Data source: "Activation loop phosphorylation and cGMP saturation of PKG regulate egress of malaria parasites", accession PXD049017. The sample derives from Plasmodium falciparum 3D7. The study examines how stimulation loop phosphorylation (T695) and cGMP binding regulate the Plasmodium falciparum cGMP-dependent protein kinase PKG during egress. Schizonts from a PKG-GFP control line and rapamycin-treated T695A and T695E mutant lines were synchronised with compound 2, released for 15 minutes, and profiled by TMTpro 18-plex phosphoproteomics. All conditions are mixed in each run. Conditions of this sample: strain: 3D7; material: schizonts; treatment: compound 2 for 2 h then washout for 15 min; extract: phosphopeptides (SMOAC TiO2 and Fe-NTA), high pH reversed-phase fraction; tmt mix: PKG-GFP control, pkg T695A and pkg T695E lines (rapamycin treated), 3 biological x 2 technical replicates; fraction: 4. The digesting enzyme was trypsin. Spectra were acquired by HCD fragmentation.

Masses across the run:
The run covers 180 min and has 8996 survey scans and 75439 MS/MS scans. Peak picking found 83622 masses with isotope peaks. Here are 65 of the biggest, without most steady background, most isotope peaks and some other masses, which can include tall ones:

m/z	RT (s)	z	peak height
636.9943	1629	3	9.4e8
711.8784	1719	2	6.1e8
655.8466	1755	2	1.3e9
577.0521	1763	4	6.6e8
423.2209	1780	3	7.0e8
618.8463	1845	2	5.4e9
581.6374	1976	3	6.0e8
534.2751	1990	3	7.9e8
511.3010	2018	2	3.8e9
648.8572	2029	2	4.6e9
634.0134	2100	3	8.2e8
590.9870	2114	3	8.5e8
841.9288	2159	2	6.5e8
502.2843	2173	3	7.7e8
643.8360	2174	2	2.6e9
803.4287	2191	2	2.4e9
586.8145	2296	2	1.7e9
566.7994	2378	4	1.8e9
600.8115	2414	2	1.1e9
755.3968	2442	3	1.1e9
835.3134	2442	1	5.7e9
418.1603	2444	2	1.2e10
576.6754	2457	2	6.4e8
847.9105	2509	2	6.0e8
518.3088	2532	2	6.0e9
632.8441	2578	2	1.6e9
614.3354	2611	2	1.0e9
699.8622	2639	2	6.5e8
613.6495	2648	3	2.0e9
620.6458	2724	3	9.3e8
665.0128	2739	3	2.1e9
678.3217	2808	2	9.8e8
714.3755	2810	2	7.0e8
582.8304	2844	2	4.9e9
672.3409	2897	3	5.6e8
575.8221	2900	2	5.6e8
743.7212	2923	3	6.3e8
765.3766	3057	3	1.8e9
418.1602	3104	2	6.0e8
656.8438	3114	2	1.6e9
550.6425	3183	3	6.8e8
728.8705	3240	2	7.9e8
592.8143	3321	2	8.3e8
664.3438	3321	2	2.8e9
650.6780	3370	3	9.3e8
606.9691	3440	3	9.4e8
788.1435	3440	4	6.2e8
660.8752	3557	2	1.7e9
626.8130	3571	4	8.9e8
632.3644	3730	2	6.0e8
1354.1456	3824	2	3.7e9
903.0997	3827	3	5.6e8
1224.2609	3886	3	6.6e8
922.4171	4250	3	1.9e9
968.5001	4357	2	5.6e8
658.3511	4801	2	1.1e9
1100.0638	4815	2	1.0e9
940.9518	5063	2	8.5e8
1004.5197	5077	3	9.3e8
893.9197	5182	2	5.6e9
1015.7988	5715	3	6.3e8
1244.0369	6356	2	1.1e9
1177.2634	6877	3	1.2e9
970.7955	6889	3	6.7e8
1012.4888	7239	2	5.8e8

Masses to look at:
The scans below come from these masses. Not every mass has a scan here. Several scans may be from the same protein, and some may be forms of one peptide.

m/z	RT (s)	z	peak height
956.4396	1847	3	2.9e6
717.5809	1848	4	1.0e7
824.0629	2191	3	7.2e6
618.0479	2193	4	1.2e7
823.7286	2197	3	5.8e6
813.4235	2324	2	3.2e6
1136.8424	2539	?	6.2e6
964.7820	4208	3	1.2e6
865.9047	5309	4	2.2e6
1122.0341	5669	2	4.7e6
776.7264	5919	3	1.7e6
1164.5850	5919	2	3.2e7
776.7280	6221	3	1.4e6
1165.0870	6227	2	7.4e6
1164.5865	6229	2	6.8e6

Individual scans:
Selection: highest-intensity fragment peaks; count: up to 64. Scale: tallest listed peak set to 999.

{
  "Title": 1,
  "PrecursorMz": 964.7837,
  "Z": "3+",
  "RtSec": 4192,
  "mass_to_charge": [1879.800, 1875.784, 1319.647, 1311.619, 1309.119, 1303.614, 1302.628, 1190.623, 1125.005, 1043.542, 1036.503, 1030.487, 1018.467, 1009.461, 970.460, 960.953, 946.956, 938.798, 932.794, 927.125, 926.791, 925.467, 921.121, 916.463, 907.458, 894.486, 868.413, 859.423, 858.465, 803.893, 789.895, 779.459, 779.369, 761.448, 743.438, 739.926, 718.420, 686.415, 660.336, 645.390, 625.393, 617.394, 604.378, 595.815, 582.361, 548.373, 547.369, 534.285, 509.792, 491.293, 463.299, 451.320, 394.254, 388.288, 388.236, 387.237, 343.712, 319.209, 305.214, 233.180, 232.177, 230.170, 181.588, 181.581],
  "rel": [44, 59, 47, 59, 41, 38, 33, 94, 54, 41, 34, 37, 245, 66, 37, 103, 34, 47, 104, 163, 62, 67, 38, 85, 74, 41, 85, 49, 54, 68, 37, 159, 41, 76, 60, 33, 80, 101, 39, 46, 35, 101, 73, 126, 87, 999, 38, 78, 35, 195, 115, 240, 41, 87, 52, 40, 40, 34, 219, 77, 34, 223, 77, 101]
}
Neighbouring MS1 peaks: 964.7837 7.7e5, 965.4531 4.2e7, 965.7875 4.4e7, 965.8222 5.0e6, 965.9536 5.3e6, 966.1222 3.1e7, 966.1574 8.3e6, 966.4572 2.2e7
Fragment assignments: y1 +K[+304.2071] at 451.32; y2 +P at 548.37; y7^2+ at 509.79; tag ion at 305.21
Suggested sequence: [+42.0106]-M[+15.9949]SIRRSMANEGSNTNS[+79.9663]VDANAPK[+304.2071]
Match confidence: 0.20
Alternatives: [+42.0106]-M[+15.9949]SIRRSMANEGS[+79.9663]NTNSVDANAPK[+304.2071], probability 0.15; [+42.0106]-M[+15.9949]SIRRSMANEGSNT[+79.9663]NSVDANAPK[+304.2071], probability 0.10; [+42.0106]-M[+15.9949]SIRRS[+79.9663]MANEGSNTNSVDANAPK[+304.2071], probability 0.05; none of these, probability 0.50
These differ only in where the modification sits.
Source protein: Merozoite surface protein 2 (Q9BJQ4), if the peptide is right

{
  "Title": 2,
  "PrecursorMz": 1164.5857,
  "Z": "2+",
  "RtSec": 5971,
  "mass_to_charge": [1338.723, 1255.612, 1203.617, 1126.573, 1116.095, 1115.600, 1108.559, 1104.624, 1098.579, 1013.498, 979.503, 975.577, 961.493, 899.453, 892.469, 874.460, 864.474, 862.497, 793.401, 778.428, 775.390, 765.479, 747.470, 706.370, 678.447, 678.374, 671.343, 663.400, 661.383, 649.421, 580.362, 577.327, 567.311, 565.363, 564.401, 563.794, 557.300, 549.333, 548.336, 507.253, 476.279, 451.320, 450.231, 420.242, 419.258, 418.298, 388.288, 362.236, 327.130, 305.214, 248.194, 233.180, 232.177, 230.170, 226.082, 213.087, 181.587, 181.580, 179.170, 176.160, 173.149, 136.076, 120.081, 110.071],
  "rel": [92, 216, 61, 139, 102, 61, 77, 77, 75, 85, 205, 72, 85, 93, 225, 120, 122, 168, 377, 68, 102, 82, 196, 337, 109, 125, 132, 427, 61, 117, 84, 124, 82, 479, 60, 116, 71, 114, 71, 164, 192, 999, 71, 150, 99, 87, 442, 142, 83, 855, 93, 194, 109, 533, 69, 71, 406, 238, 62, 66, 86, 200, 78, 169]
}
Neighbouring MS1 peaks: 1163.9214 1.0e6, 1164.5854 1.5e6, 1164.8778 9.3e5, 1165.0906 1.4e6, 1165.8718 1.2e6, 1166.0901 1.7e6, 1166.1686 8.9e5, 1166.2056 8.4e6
Fragment assignments: y1 +K[+304.2071] at 451.32; y2 +N at 565.36; y3 +I at 678.45; b1 +[+304.2071]-G at 362.24; b2 +N at 476.28; b3 +T at 577.33; b4 +E at 706.37; b5 +S at 793.40; b6 +V at 892.47; b7 +S at 979.50; b8 +F at 1126.57; b9 +E at 1255.61; y2-NH3 at 548.34; y4-H3PO4 at 747.47; y5-H3PO4 at 862.50; y6-H3PO4 at 975.58; y7-H3PO4 at 1104.62; y9-H3PO4 at 1338.72; b5-H2O at 775.39; b6-H2O at 874.46; b7-H2O at 961.49; b8-H2O at 1108.56; a3 at 549.33; a4 at 678.37; a6 at 864.47; a8 at 1098.58; parent-H3PO4^2+ at 1115.60; immonium F at 120.08; tag ion at 305.21; parent-H3PO4^2+ isotope at 1116.10
Suggested sequence: [+304.2071]-GNTESVSFEIDS[+79.9663]INK[+304.2071]
Match confidence: 0.99
Source protein: Multidrug resistance-associated protein 1 (PF3D7_0112200, Q9U0N4)

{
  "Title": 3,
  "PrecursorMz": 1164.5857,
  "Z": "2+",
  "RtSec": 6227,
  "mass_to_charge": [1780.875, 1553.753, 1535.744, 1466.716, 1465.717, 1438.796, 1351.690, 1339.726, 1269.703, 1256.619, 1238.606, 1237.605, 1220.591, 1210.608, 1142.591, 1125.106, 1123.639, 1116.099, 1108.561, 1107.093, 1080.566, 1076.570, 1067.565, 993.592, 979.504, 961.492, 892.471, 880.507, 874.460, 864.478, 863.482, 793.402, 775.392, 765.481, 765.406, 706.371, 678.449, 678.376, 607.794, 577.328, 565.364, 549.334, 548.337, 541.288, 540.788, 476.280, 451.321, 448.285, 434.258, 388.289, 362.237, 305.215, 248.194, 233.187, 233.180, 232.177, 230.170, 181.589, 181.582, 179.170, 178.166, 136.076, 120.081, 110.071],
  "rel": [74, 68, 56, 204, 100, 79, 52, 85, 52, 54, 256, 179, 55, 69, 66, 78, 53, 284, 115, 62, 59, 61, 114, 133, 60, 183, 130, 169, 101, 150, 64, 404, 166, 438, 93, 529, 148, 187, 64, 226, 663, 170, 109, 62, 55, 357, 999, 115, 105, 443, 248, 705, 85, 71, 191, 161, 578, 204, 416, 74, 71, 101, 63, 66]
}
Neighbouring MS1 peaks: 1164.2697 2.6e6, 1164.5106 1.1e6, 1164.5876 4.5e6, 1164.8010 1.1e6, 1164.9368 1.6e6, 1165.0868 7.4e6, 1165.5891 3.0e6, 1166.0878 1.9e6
The same precursor as scan 2, but 4 min later. A modification may sit on another residue here, which would move the fragments between the two sites. Shared peaks include scan 2's b2, b3, b4, b5, b6, y1, y2 and y3.
Fragment assignments: y1 +K[+304.2071] at 451.32; y2 +N at 565.36; y3 +I at 678.45; y4 +S at 765.48; y5 +D at 880.51; y6 +I at 993.59; y8 +FE at 1269.70; b1 +[+304.2071]-G at 362.24; b2 +N at 476.28; b3 +T at 577.33; b4 +E at 706.37; b5 +S at 793.40; b6 +V at 892.47; y2-NH3 at 548.34; y5-NH3 at 863.48; b5-H2O at 775.39; b6-H2O at 874.46; b7-H3PO4 at 961.49; b8-H3PO4 at 1108.56; b9-H3PO4 at 1237.61; b11-H3PO4 at 1465.72; a2 at 448.29; a3 at 549.33; a4 at 678.38; a5 at 765.41; a6 at 864.48; immonium F at 120.08; tag ion at 305.22; b9-H3PO4 isotope at 1238.61
Suggested sequence: [+304.2071]-GNTESVS[+79.9663]FEIDSINK[+304.2071]
Match confidence: 0.99
Source protein: Multidrug resistance-associated protein 1 (PF3D7_0112200, Q9U0N4)

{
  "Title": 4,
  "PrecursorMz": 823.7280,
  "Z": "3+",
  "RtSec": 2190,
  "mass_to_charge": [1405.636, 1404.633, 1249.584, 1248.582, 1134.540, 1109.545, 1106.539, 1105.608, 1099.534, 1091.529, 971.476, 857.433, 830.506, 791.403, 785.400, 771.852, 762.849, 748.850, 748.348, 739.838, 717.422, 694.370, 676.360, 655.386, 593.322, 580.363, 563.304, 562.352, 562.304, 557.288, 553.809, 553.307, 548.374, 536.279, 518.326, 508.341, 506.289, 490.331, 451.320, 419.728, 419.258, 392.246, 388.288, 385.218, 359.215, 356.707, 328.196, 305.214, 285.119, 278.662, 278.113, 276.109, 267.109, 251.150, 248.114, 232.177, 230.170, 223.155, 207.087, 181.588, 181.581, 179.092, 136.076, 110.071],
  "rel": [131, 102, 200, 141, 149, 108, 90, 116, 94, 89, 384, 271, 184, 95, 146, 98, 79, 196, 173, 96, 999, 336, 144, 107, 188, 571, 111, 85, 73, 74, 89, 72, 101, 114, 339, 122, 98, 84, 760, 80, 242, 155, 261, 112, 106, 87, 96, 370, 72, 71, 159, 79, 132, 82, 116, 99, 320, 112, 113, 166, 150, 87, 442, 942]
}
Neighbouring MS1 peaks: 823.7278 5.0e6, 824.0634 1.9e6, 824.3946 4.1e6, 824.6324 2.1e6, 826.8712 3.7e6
Fragment assignments: y1 +K[+304.2071] at 451.32; y2 +E at 580.36; y3 +H at 717.42; y3^2+ at 359.22; y4 +I at 830.51; b1 +[+304.2071]-S at 392.25; b2 +N at 506.29; b3 +S at 593.32; b4 +T at 694.37; b5 +Y at 857.43; b6 +N at 971.48; b7 +Y at 1134.54; b8 +N at 1248.58; y2-H2O at 562.35; b4-H2O at 676.36; b10-H3PO4 at 1404.63; a7 at 1106.54; internal-HI-CO at 223.16; internal-HI at 251.15; internal-HE at 267.11; internal-YN at 278.11; immonium H at 110.07; immonium Y at 136.08; tag ion at 305.21; b8 isotope at 1249.58; b10-H3PO4 isotope at 1405.64
Suggested sequence: [+304.2071]-SNSTYNYNSS[+79.9663]HIHEK[+304.2071]
Match confidence: 0.55
Alternatives: [+304.2071]-SNSTYNYNS[+79.9663]SHIHEK[+304.2071], probability 0.45
These differ only in where the modification sits.
Source protein: Multidrug resistance-associated protein 1 (PF3D7_0112200, Q9U0N4)

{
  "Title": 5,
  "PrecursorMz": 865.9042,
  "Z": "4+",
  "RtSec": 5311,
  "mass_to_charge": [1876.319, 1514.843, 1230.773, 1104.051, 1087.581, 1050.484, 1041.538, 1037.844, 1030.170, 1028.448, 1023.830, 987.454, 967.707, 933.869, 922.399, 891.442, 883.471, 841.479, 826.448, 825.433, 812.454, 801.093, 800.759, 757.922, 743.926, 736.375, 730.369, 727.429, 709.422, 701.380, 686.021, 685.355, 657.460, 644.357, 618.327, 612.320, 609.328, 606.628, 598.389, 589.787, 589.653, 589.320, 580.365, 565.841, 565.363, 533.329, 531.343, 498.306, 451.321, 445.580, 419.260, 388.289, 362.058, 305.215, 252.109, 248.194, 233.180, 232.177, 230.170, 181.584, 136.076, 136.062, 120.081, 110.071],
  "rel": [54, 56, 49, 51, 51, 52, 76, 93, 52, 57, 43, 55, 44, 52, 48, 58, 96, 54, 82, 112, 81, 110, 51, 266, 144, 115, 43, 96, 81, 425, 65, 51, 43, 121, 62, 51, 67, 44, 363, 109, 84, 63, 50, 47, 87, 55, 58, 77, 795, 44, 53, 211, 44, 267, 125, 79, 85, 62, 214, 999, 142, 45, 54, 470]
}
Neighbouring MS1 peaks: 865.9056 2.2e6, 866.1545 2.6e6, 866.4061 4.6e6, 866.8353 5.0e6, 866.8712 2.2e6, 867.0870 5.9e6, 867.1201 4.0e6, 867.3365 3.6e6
Fragment assignments: y1 +K[+304.2071] at 451.32; y2 +F at 598.39; y3 +E at 727.43; y4 +N at 841.48; b3^2+ +[+304.2071]-K[+304.2071]EE at 498.31; b5^2+ +YE at 644.36; b6^2+ +N at 701.38; b7 +I at 1514.84; b7^2+ at 757.92; b8^2+ +H at 826.45; b9^2+ +N at 883.47; b9^3+ at 589.32; b10^3+ +S at 618.33; b12^3+ +SN at 685.36; y3-H2O at 709.42; y6-H3PO4 at 1041.54; internal-HN at 252.11; immonium H at 110.07; immonium F at 120.08; immonium Y at 136.08; tag ion at 305.22; b9^3+ isotope at 589.65
Suggested sequence: [+304.2071]-K[+304.2071]EEYENIHNSSNS[+79.9663]TMS[+79.9663]NEFK[+304.2071]
Match confidence: 0.25
Alternatives: [+304.2071]-K[+304.2071]EEYENIHNSS[+79.9663]NSTMS[+79.9663]NEFK[+304.2071], probability 0.25; [+304.2071]-K[+304.2071]EEYENIHNS[+79.9663]SNSTMS[+79.9663]NEFK[+304.2071], probability 0.20; [+304.2071]-K[+304.2071]EEYENIHNSSNST[+79.9663]MS[+79.9663]NEFK[+304.2071], probability 0.15; none of these, probability 0.15
These differ only in where the modification sits.
Source protein: Multidrug resistance-associated protein 1 (PF3D7_0112200, Q9U0N4)

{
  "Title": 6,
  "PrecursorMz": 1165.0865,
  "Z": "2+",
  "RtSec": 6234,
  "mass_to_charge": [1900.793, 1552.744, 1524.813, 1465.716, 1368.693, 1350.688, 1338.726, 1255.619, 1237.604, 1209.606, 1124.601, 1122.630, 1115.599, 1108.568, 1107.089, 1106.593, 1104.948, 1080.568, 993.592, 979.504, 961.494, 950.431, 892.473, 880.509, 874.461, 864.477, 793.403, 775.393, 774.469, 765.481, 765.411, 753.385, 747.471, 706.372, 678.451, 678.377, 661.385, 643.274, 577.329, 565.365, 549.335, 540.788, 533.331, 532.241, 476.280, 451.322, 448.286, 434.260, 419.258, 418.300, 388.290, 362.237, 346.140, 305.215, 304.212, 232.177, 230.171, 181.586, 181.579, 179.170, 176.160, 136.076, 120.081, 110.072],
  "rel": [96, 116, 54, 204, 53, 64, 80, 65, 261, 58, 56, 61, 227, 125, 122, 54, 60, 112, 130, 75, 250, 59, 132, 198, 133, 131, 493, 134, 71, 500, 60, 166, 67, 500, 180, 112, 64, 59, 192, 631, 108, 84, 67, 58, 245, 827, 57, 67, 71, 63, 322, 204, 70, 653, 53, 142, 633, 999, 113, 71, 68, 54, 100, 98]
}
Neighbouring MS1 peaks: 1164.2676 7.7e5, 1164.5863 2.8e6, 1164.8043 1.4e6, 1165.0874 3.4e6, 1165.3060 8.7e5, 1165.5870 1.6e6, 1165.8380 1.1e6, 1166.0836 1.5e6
Fragment assignments: y1 +K[+304.2071] at 451.32; y2 +N at 565.37; y3 +I at 678.45; y4 +S at 765.48; y5 +D at 880.51; y6 +I at 993.59; y7 +E at 1122.63; b1 +[+304.2071]-G at 362.24; b2 +N at 476.28; b3 +T at 577.33; b4 +E at 706.37; b5 +S at 793.40; b6 +V at 892.47; y4-H2O at 747.47; y9-H3PO4 at 1338.73; b5-H2O at 775.39; b6-H2O at 874.46; b7-H3PO4 at 961.49; b8-H3PO4 at 1108.57; b9-H3PO4 at 1237.60; b10-H3PO4 at 1350.69; b11-H3PO4 at 1465.72; b12-H3PO4 at 1552.74; a2 at 448.29; a3 at 549.34; a4 at 678.38; a5 at 765.41; a6 at 864.48; parent-H3PO4^2+ at 1115.60; immonium F at 120.08; tag ion at 305.22
Suggested sequence: [+304.2071]-GNTESVS[+79.9663]FEIDSINK[+304.2071] as its M+1 isotope
Match confidence: 0.99
Source protein: Multidrug resistance-associated protein 1 (PF3D7_0112200, Q9U0N4)

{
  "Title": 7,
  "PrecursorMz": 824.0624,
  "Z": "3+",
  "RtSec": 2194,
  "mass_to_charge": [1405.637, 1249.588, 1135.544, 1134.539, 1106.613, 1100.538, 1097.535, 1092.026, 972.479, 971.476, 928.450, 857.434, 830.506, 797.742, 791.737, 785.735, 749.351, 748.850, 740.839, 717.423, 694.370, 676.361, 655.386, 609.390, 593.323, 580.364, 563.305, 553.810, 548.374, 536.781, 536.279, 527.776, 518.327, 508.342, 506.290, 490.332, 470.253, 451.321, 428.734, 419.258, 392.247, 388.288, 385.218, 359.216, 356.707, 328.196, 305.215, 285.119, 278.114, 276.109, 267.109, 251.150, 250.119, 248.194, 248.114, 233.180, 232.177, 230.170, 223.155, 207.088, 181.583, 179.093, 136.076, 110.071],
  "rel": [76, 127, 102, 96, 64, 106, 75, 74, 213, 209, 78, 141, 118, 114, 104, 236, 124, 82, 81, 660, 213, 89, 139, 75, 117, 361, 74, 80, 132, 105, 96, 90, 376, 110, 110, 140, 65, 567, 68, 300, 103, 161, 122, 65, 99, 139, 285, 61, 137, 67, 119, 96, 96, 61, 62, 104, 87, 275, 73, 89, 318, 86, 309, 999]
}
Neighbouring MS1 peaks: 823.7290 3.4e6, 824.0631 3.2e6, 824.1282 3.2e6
Fragment assignments: y1 +K[+304.2071] at 451.32; y2 +E at 580.36; y3 +H at 717.42; y3^2+ at 359.22; y4 +I at 830.51; b1 +[+304.2071]-S at 392.25; b2 +N at 506.29; b3 +S at 593.32; b4 +T at 694.37; b5 +Y at 857.43; b6 +N at 971.48; b7 +Y at 1134.54; b4-H2O at 676.36; internal-HI-CO at 223.16; internal-YN-CO at 250.12; internal-HI at 251.15; internal-HE at 267.11; internal-YN at 278.11; immonium H at 110.07; immonium Y at 136.08; tag ion at 305.22; b6 isotope at 972.48; b7 isotope at 1135.54
Suggested sequence: [+304.2071]-SNSTYNYNS[+79.9663]SHIHEK[+304.2071] as its M+1 isotope
Match confidence: 0.50
Alternatives: [+304.2071]-SNSTYNYNSS[+79.9663]HIHEK[+304.2071] as its M+1 isotope, probability 0.45
These differ only in where the modification sits.
Source protein: Multidrug resistance-associated protein 1 (PF3D7_0112200, Q9U0N4)

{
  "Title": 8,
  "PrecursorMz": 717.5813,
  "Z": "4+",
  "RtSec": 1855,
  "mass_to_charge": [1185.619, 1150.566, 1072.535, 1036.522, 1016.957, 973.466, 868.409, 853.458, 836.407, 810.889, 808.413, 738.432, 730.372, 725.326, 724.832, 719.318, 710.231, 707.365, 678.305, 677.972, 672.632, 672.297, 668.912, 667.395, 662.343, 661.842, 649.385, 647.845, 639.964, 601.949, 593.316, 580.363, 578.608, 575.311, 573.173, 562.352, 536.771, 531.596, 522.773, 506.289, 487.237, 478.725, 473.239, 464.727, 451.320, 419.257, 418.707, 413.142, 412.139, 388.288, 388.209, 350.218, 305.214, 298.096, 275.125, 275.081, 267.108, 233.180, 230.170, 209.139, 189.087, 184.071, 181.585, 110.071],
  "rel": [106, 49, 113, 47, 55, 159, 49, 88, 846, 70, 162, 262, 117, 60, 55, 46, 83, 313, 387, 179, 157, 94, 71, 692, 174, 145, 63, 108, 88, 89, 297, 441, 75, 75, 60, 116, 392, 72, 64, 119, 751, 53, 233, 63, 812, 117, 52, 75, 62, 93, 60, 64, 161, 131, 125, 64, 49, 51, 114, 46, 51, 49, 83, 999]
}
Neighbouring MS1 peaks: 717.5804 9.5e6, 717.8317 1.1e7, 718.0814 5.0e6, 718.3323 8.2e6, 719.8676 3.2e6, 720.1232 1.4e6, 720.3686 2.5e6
Fragment assignments: y1 +K[+304.2071] at 451.32; y2 +E at 580.36; y3 +S at 667.40; y4 +A at 738.43; y5 +D at 853.46; y14^3+ at 677.97; b1 +[+304.2071]-N at 419.26; b2 +S at 506.29; b3 +S at 593.32; b4 +N at 707.37; b5 +E at 836.41; b6 +H at 973.47; b6^2+ at 487.24; b7 +V at 1072.54; b7^2+ at 536.77; b8 +L at 1185.62; b9^2+ +H at 661.84; b10^2+ +H at 730.37; b12^3+ +C[+57.0215]N at 578.61; y2-H2O at 562.35; y3-H2O at 649.39; y7-H3PO4 at 1036.52; y8-H3PO4 at 1150.57; b3-H2O at 575.31; b6-NH3^2+ at 478.73; a5 at 808.41; internal-EH at 267.11; internal-C[+57.0215]N at 275.08; internal-HH at 275.13; internal-HC[+57.0215] at 298.10; internal-HVL at 350.22; internal-LHH at 388.21; internal-HC[+57.0215]N at 412.14; immonium H at 110.07; tag ion at 305.21; b9^2+ isotope at 662.34; y14^3+ isotope at 678.31
Suggested sequence: [+304.2071]-NSSNEHVLHHC[+57.0215]NS[+79.9663]NDASEK[+304.2071]
Match confidence: 0.99
Source protein: Multidrug resistance-associated protein 1 (PF3D7_0112200, Q9U0N4)

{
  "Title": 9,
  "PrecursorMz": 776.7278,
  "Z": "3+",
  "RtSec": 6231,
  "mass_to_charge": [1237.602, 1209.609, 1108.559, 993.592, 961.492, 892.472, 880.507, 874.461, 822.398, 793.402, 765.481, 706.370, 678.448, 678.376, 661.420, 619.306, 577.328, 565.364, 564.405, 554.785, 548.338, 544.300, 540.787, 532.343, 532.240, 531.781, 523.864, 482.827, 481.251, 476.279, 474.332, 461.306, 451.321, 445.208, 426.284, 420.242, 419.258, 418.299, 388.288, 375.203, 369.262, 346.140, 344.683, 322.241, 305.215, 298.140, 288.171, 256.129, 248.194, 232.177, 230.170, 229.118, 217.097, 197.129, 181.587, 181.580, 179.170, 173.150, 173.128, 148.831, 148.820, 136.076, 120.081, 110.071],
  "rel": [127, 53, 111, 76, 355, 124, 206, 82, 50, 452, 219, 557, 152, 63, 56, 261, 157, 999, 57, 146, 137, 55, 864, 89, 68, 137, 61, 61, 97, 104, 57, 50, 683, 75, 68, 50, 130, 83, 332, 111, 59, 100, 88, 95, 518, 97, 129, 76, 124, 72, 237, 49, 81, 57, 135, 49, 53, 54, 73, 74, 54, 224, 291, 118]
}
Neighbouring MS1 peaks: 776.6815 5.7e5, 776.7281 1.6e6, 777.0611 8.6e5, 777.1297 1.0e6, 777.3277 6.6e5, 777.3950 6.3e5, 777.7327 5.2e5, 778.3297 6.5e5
The same neutral mass as scan 2, in a different charge state, but 4 min later. A modification may sit on another residue here, which would move the fragments between the two sites. Shared peaks include that scan's b2, b3, b4, b5, b6, y1, y2 and y3.
Fragment assignments: y1 +K[+304.2071] at 451.32; y2 +N at 565.36; y3 +I at 678.45; y4 +S at 765.48; y5 +D at 880.51; y6 +I at 993.59; b2 +[+304.2071]-GN at 476.28; b3 +T at 577.33; b4 +E at 706.37; b5 +S at 793.40; b6 +V at 892.47; y2-NH3 at 548.34; y3-NH3 at 661.42; b6-H2O at 874.46; b7-H3PO4 at 961.49; b8-H3PO4 at 1108.56; b9-H3PO4 at 1237.60; a4 at 678.38; internal-ID at 229.12; immonium F at 120.08; tag ion at 305.22
Suggested sequence: [+304.2071]-GNTESVS[+79.9663]FEIDSINK[+304.2071]
Match confidence: 0.98
Source protein: Multidrug resistance-associated protein 1 (PF3D7_0112200, Q9U0N4)

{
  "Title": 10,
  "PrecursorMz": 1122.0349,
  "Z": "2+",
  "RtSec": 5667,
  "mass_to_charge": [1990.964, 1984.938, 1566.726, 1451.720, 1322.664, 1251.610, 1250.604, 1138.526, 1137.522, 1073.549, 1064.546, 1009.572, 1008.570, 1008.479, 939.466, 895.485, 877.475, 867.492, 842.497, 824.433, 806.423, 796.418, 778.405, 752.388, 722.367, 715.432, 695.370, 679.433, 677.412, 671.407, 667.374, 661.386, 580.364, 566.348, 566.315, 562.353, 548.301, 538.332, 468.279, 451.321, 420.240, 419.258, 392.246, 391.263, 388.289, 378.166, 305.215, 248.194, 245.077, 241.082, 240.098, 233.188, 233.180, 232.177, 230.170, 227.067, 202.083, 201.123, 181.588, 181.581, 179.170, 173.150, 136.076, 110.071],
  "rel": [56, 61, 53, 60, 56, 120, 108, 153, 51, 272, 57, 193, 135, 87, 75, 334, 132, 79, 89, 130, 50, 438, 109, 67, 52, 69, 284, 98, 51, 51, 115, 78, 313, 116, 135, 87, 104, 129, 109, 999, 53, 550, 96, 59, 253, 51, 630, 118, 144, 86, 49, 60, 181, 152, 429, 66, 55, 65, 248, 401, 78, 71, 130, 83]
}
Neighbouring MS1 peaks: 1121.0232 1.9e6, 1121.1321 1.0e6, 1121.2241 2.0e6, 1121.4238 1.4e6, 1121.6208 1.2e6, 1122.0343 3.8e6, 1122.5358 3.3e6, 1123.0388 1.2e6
Fragment assignments: y1 +K[+304.2071] at 451.32; y2 +E at 580.36; y4 +ED at 824.43; y5 +D at 939.47; b1 +[+304.2071]-N at 419.26; b3 +FE at 695.37; b4 +T at 796.42; b5 +V at 895.49; b6 +I at 1008.57; y2-H2O at 562.35; y4-H2O at 806.42; y6-H3PO4 at 1008.48; y7-H3PO4 at 1137.52; y8-H3PO4 at 1250.60; b4-H2O at 778.41; b5-H2O at 877.48; a1 at 391.26; a2 at 538.33; a3 at 667.37; a5 at 867.49; internal-TV at 201.12; internal-DE-H2O at 227.07; internal-DE at 245.08; internal-FET at 378.17; tag ion at 305.22; y8-H3PO4 isotope at 1251.61
Suggested sequence: [+304.2071]-NFETVIES[+79.9663]DEDEK[+304.2071]
Match confidence: 0.99
Source protein: Uncharacterized protein (PF3D7_1453200, Q8IKU5)

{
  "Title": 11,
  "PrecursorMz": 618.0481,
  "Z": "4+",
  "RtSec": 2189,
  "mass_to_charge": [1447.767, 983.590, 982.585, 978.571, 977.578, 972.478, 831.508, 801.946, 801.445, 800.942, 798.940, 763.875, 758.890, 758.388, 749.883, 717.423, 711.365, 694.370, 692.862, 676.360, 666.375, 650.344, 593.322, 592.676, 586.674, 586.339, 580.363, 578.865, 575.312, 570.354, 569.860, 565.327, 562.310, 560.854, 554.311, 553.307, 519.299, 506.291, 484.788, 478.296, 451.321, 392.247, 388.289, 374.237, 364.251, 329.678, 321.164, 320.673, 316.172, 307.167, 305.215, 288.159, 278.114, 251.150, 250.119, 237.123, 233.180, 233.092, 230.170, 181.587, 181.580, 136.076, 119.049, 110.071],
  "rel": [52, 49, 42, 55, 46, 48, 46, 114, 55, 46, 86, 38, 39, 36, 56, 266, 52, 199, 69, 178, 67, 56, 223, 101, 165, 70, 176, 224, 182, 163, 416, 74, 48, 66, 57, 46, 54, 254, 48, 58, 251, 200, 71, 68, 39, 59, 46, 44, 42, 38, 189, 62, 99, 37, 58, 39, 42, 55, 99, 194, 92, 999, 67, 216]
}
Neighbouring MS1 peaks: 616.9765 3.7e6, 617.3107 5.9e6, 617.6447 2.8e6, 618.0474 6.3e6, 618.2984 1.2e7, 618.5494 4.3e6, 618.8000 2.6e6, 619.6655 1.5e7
Fragment assignments: y1 +K[+304.2071] at 451.32; y2 +E at 580.36; y3 +H at 717.42; b1 +[+304.2071]-S at 392.25; b2 +N at 506.29; b3 +S at 593.32; b4 +T at 694.37; y7-H3PO4^2+ at 562.31; b3-H2O at 575.31; b4-H2O at 676.36; a1 at 364.25; a2 at 478.30; a3 at 565.33; a4 at 666.38; internal-YN-CO at 250.12; internal-HI at 251.15; internal-YN at 278.11; immonium H at 110.07; immonium Y at 136.08; tag ion at 305.22
Suggested sequence: [+304.2071]-SNSTYNYNSS[+79.9663]HIHEK[+304.2071]
Match confidence: 0.60
Alternatives: [+304.2071]-SNSTYNYNS[+79.9663]SHIHEK[+304.2071], probability 0.35
These differ only in where the modification sits.
Source protein: Multidrug resistance-associated protein 1 (PF3D7_0112200, Q9U0N4)

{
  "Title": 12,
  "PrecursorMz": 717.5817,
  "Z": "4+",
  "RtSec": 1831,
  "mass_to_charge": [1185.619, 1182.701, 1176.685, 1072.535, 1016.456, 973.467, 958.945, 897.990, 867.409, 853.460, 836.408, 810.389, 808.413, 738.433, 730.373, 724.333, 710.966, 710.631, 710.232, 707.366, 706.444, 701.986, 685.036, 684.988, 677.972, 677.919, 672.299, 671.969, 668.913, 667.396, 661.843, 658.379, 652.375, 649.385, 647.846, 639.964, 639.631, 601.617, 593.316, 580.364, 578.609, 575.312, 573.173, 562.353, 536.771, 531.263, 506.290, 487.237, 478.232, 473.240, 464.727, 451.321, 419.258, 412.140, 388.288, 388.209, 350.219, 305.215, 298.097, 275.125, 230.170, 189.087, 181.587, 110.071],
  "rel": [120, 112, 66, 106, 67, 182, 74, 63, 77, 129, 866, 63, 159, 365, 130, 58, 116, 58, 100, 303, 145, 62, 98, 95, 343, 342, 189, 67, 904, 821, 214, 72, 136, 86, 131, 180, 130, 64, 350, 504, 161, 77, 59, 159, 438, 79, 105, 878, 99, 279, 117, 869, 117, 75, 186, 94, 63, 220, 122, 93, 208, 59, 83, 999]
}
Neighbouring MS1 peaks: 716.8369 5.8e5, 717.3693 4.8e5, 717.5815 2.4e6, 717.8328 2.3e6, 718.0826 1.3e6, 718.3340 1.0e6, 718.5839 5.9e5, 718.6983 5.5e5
Same precursor as scan 8 and at about the same time. Shared peaks include scan 8's b10^2+, b12^3+, y1, y2, y3, y4, y5 and y14^3+.
Fragment assignments: y1 +K[+304.2071] at 451.32; y2 +E at 580.36; y3 +S at 667.40; y4 +A at 738.43; y5 +D at 853.46; y14^2+ at 1016.46; y14^3+ at 677.97; b1 +[+304.2071]-N at 419.26; b2 +S at 506.29; b4 +SN at 707.37; b5 +E at 836.41; b6 +H at 973.47; b6^2+ at 487.24; b7 +V at 1072.54; b7^2+ at 536.77; b8 +L at 1185.62; b9^2+ +H at 661.84; b10^2+ +H at 730.37; b11^2+ +C[+57.0215] at 810.39; b12^2+ +N at 867.41; b12^3+ at 578.61; b15^3+ +S[+79.9663]ND at 710.63; y2-H2O at 562.35; y3-H2O at 649.39; y10-H3PO4^2+ at 724.33; b3-H2O at 575.31; b6-H2O^2+ at 478.23; b14-H3PO4^2+ at 958.95; a5 at 808.41; internal-HH at 275.13; internal-HC[+57.0215] at 298.10; internal-HVL at 350.22; internal-LHH at 388.21; internal-HC[+57.0215]N at 412.14; immonium H at 110.07; tag ion at 305.22; b15^3+ isotope at 710.97
Suggested sequence: [+304.2071]-NSSNEHVLHHC[+57.0215]NS[+79.9663]NDASEK[+304.2071]
Match confidence: 0.99
Source protein: Multidrug resistance-associated protein 1 (PF3D7_0112200, Q9U0N4)

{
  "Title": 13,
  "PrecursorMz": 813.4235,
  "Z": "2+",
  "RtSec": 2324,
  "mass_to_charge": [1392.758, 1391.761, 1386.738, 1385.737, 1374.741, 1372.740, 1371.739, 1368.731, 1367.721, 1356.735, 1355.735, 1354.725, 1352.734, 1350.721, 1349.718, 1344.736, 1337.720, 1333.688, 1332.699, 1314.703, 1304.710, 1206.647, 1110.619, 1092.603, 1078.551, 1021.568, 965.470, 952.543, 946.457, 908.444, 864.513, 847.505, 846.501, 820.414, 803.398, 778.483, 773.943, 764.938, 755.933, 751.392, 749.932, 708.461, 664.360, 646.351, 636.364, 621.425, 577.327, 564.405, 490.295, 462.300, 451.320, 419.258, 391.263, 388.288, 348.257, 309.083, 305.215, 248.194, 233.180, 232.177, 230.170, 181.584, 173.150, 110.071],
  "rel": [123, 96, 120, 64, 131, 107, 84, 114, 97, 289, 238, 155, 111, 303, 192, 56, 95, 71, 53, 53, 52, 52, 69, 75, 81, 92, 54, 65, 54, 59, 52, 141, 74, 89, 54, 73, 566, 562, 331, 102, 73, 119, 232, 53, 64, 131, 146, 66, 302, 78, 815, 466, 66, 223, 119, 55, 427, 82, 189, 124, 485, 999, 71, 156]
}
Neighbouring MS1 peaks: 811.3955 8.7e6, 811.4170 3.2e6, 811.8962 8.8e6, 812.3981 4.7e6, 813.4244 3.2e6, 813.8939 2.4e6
Fragment assignments: y1 +K[+304.2071] at 451.32; y2 +I at 564.41; y3 +G at 621.43; y4 +S at 708.46; b1 +[+304.2071]-N at 419.26; b2 +A at 490.30; b3 +S at 577.33; b4 +S at 664.36; b5 +S at 751.39; y6-H3PO4 at 864.51; b4-H2O at 646.35; b6-H3PO4 at 820.41; a1 at 391.26; a2 at 462.30; a4 at 636.36; tag ion at 305.22
Suggested sequence: [+304.2071]-NASSSS[+79.9663]SGIK[+304.2071]
Match confidence: 0.90
Alternatives: [+304.2071]-NASSS[+79.9663]SSGIK[+304.2071], probability 0.05
These differ only in where the modification sits.
Source protein: Multidrug resistance-associated protein 1 (PF3D7_0112200, Q9U0N4)

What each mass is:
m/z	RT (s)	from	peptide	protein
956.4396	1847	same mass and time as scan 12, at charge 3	[+304.2071]-NSSNEHVLHHC[+57.0215]NS[+79.9663]NDASEK[+304.2071]	Multidrug resistance-associated protein 1 (Q9U0N4)
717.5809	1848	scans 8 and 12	[+304.2071]-NSSNEHVLHHC[+57.0215]NS[+79.9663]NDASEK[+304.2071]	Multidrug resistance-associated protein 1 (Q9U0N4)
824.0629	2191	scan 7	[+304.2071]-SNSTYNYNS[+79.9663]SHIHEK[+304.2071] as its M+1 isotope (site uncertain)	Multidrug resistance-associated protein 1 (Q9U0N4)
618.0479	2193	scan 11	[+304.2071]-SNSTYNYNSS[+79.9663]HIHEK[+304.2071] (site uncertain)	Multidrug resistance-associated protein 1 (Q9U0N4)
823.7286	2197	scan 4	[+304.2071]-SNSTYNYNSS[+79.9663]HIHEK[+304.2071] (site uncertain)	Multidrug resistance-associated protein 1 (Q9U0N4)
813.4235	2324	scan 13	[+304.2071]-NASSSS[+79.9663]SGIK[+304.2071] (site uncertain)	Multidrug resistance-associated protein 1 (Q9U0N4)
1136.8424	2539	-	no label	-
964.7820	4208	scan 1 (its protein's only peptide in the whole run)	[+42.0106]-M[+15.9949]SIRRSMANEGSNTNS[+79.9663]VDANAPK[+304.2071] (only a guess)	Merozoite surface protein 2 (Q9BJQ4), if the peptide is right (rests on one peptide)
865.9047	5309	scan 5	[+304.2071]-K[+304.2071]EEYENIHNSSNS[+79.9663]TMS[+79.9663]NEFK[+304.2071] (site uncertain)	Multidrug resistance-associated protein 1 (Q9U0N4)
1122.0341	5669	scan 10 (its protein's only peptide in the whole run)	[+304.2071]-NFETVIES[+79.9663]DEDEK[+304.2071]	Uncharacterized protein (Q8IKU5) (rests on one peptide)
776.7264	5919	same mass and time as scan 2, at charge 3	[+304.2071]-GNTESVSFEIDS[+79.9663]INK[+304.2071]	Multidrug resistance-associated protein 1 (Q9U0N4)
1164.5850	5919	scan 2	[+304.2071]-GNTESVSFEIDS[+79.9663]INK[+304.2071]	Multidrug resistance-associated protein 1 (Q9U0N4)
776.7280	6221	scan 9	[+304.2071]-GNTESVS[+79.9663]FEIDSINK[+304.2071]	Multidrug resistance-associated protein 1 (Q9U0N4)
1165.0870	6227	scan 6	[+304.2071]-GNTESVS[+79.9663]FEIDSINK[+304.2071] as its M+1 isotope	Multidrug resistance-associated protein 1 (Q9U0N4)
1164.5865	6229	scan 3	[+304.2071]-GNTESVS[+79.9663]FEIDSINK[+304.2071]	Multidrug resistance-associated protein 1 (Q9U0N4)

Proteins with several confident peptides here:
- Scans 2, 3, 4, 5, 6, 7, 8, 9, 11, 12 and 13: 5 peptides of Multidrug resistance-associated protein 1 (PF3D7_0112200, Q9U0N4). These scans cover residues 85-103, 253-262, 611-645 and 1005-1019 of its 1822 residues.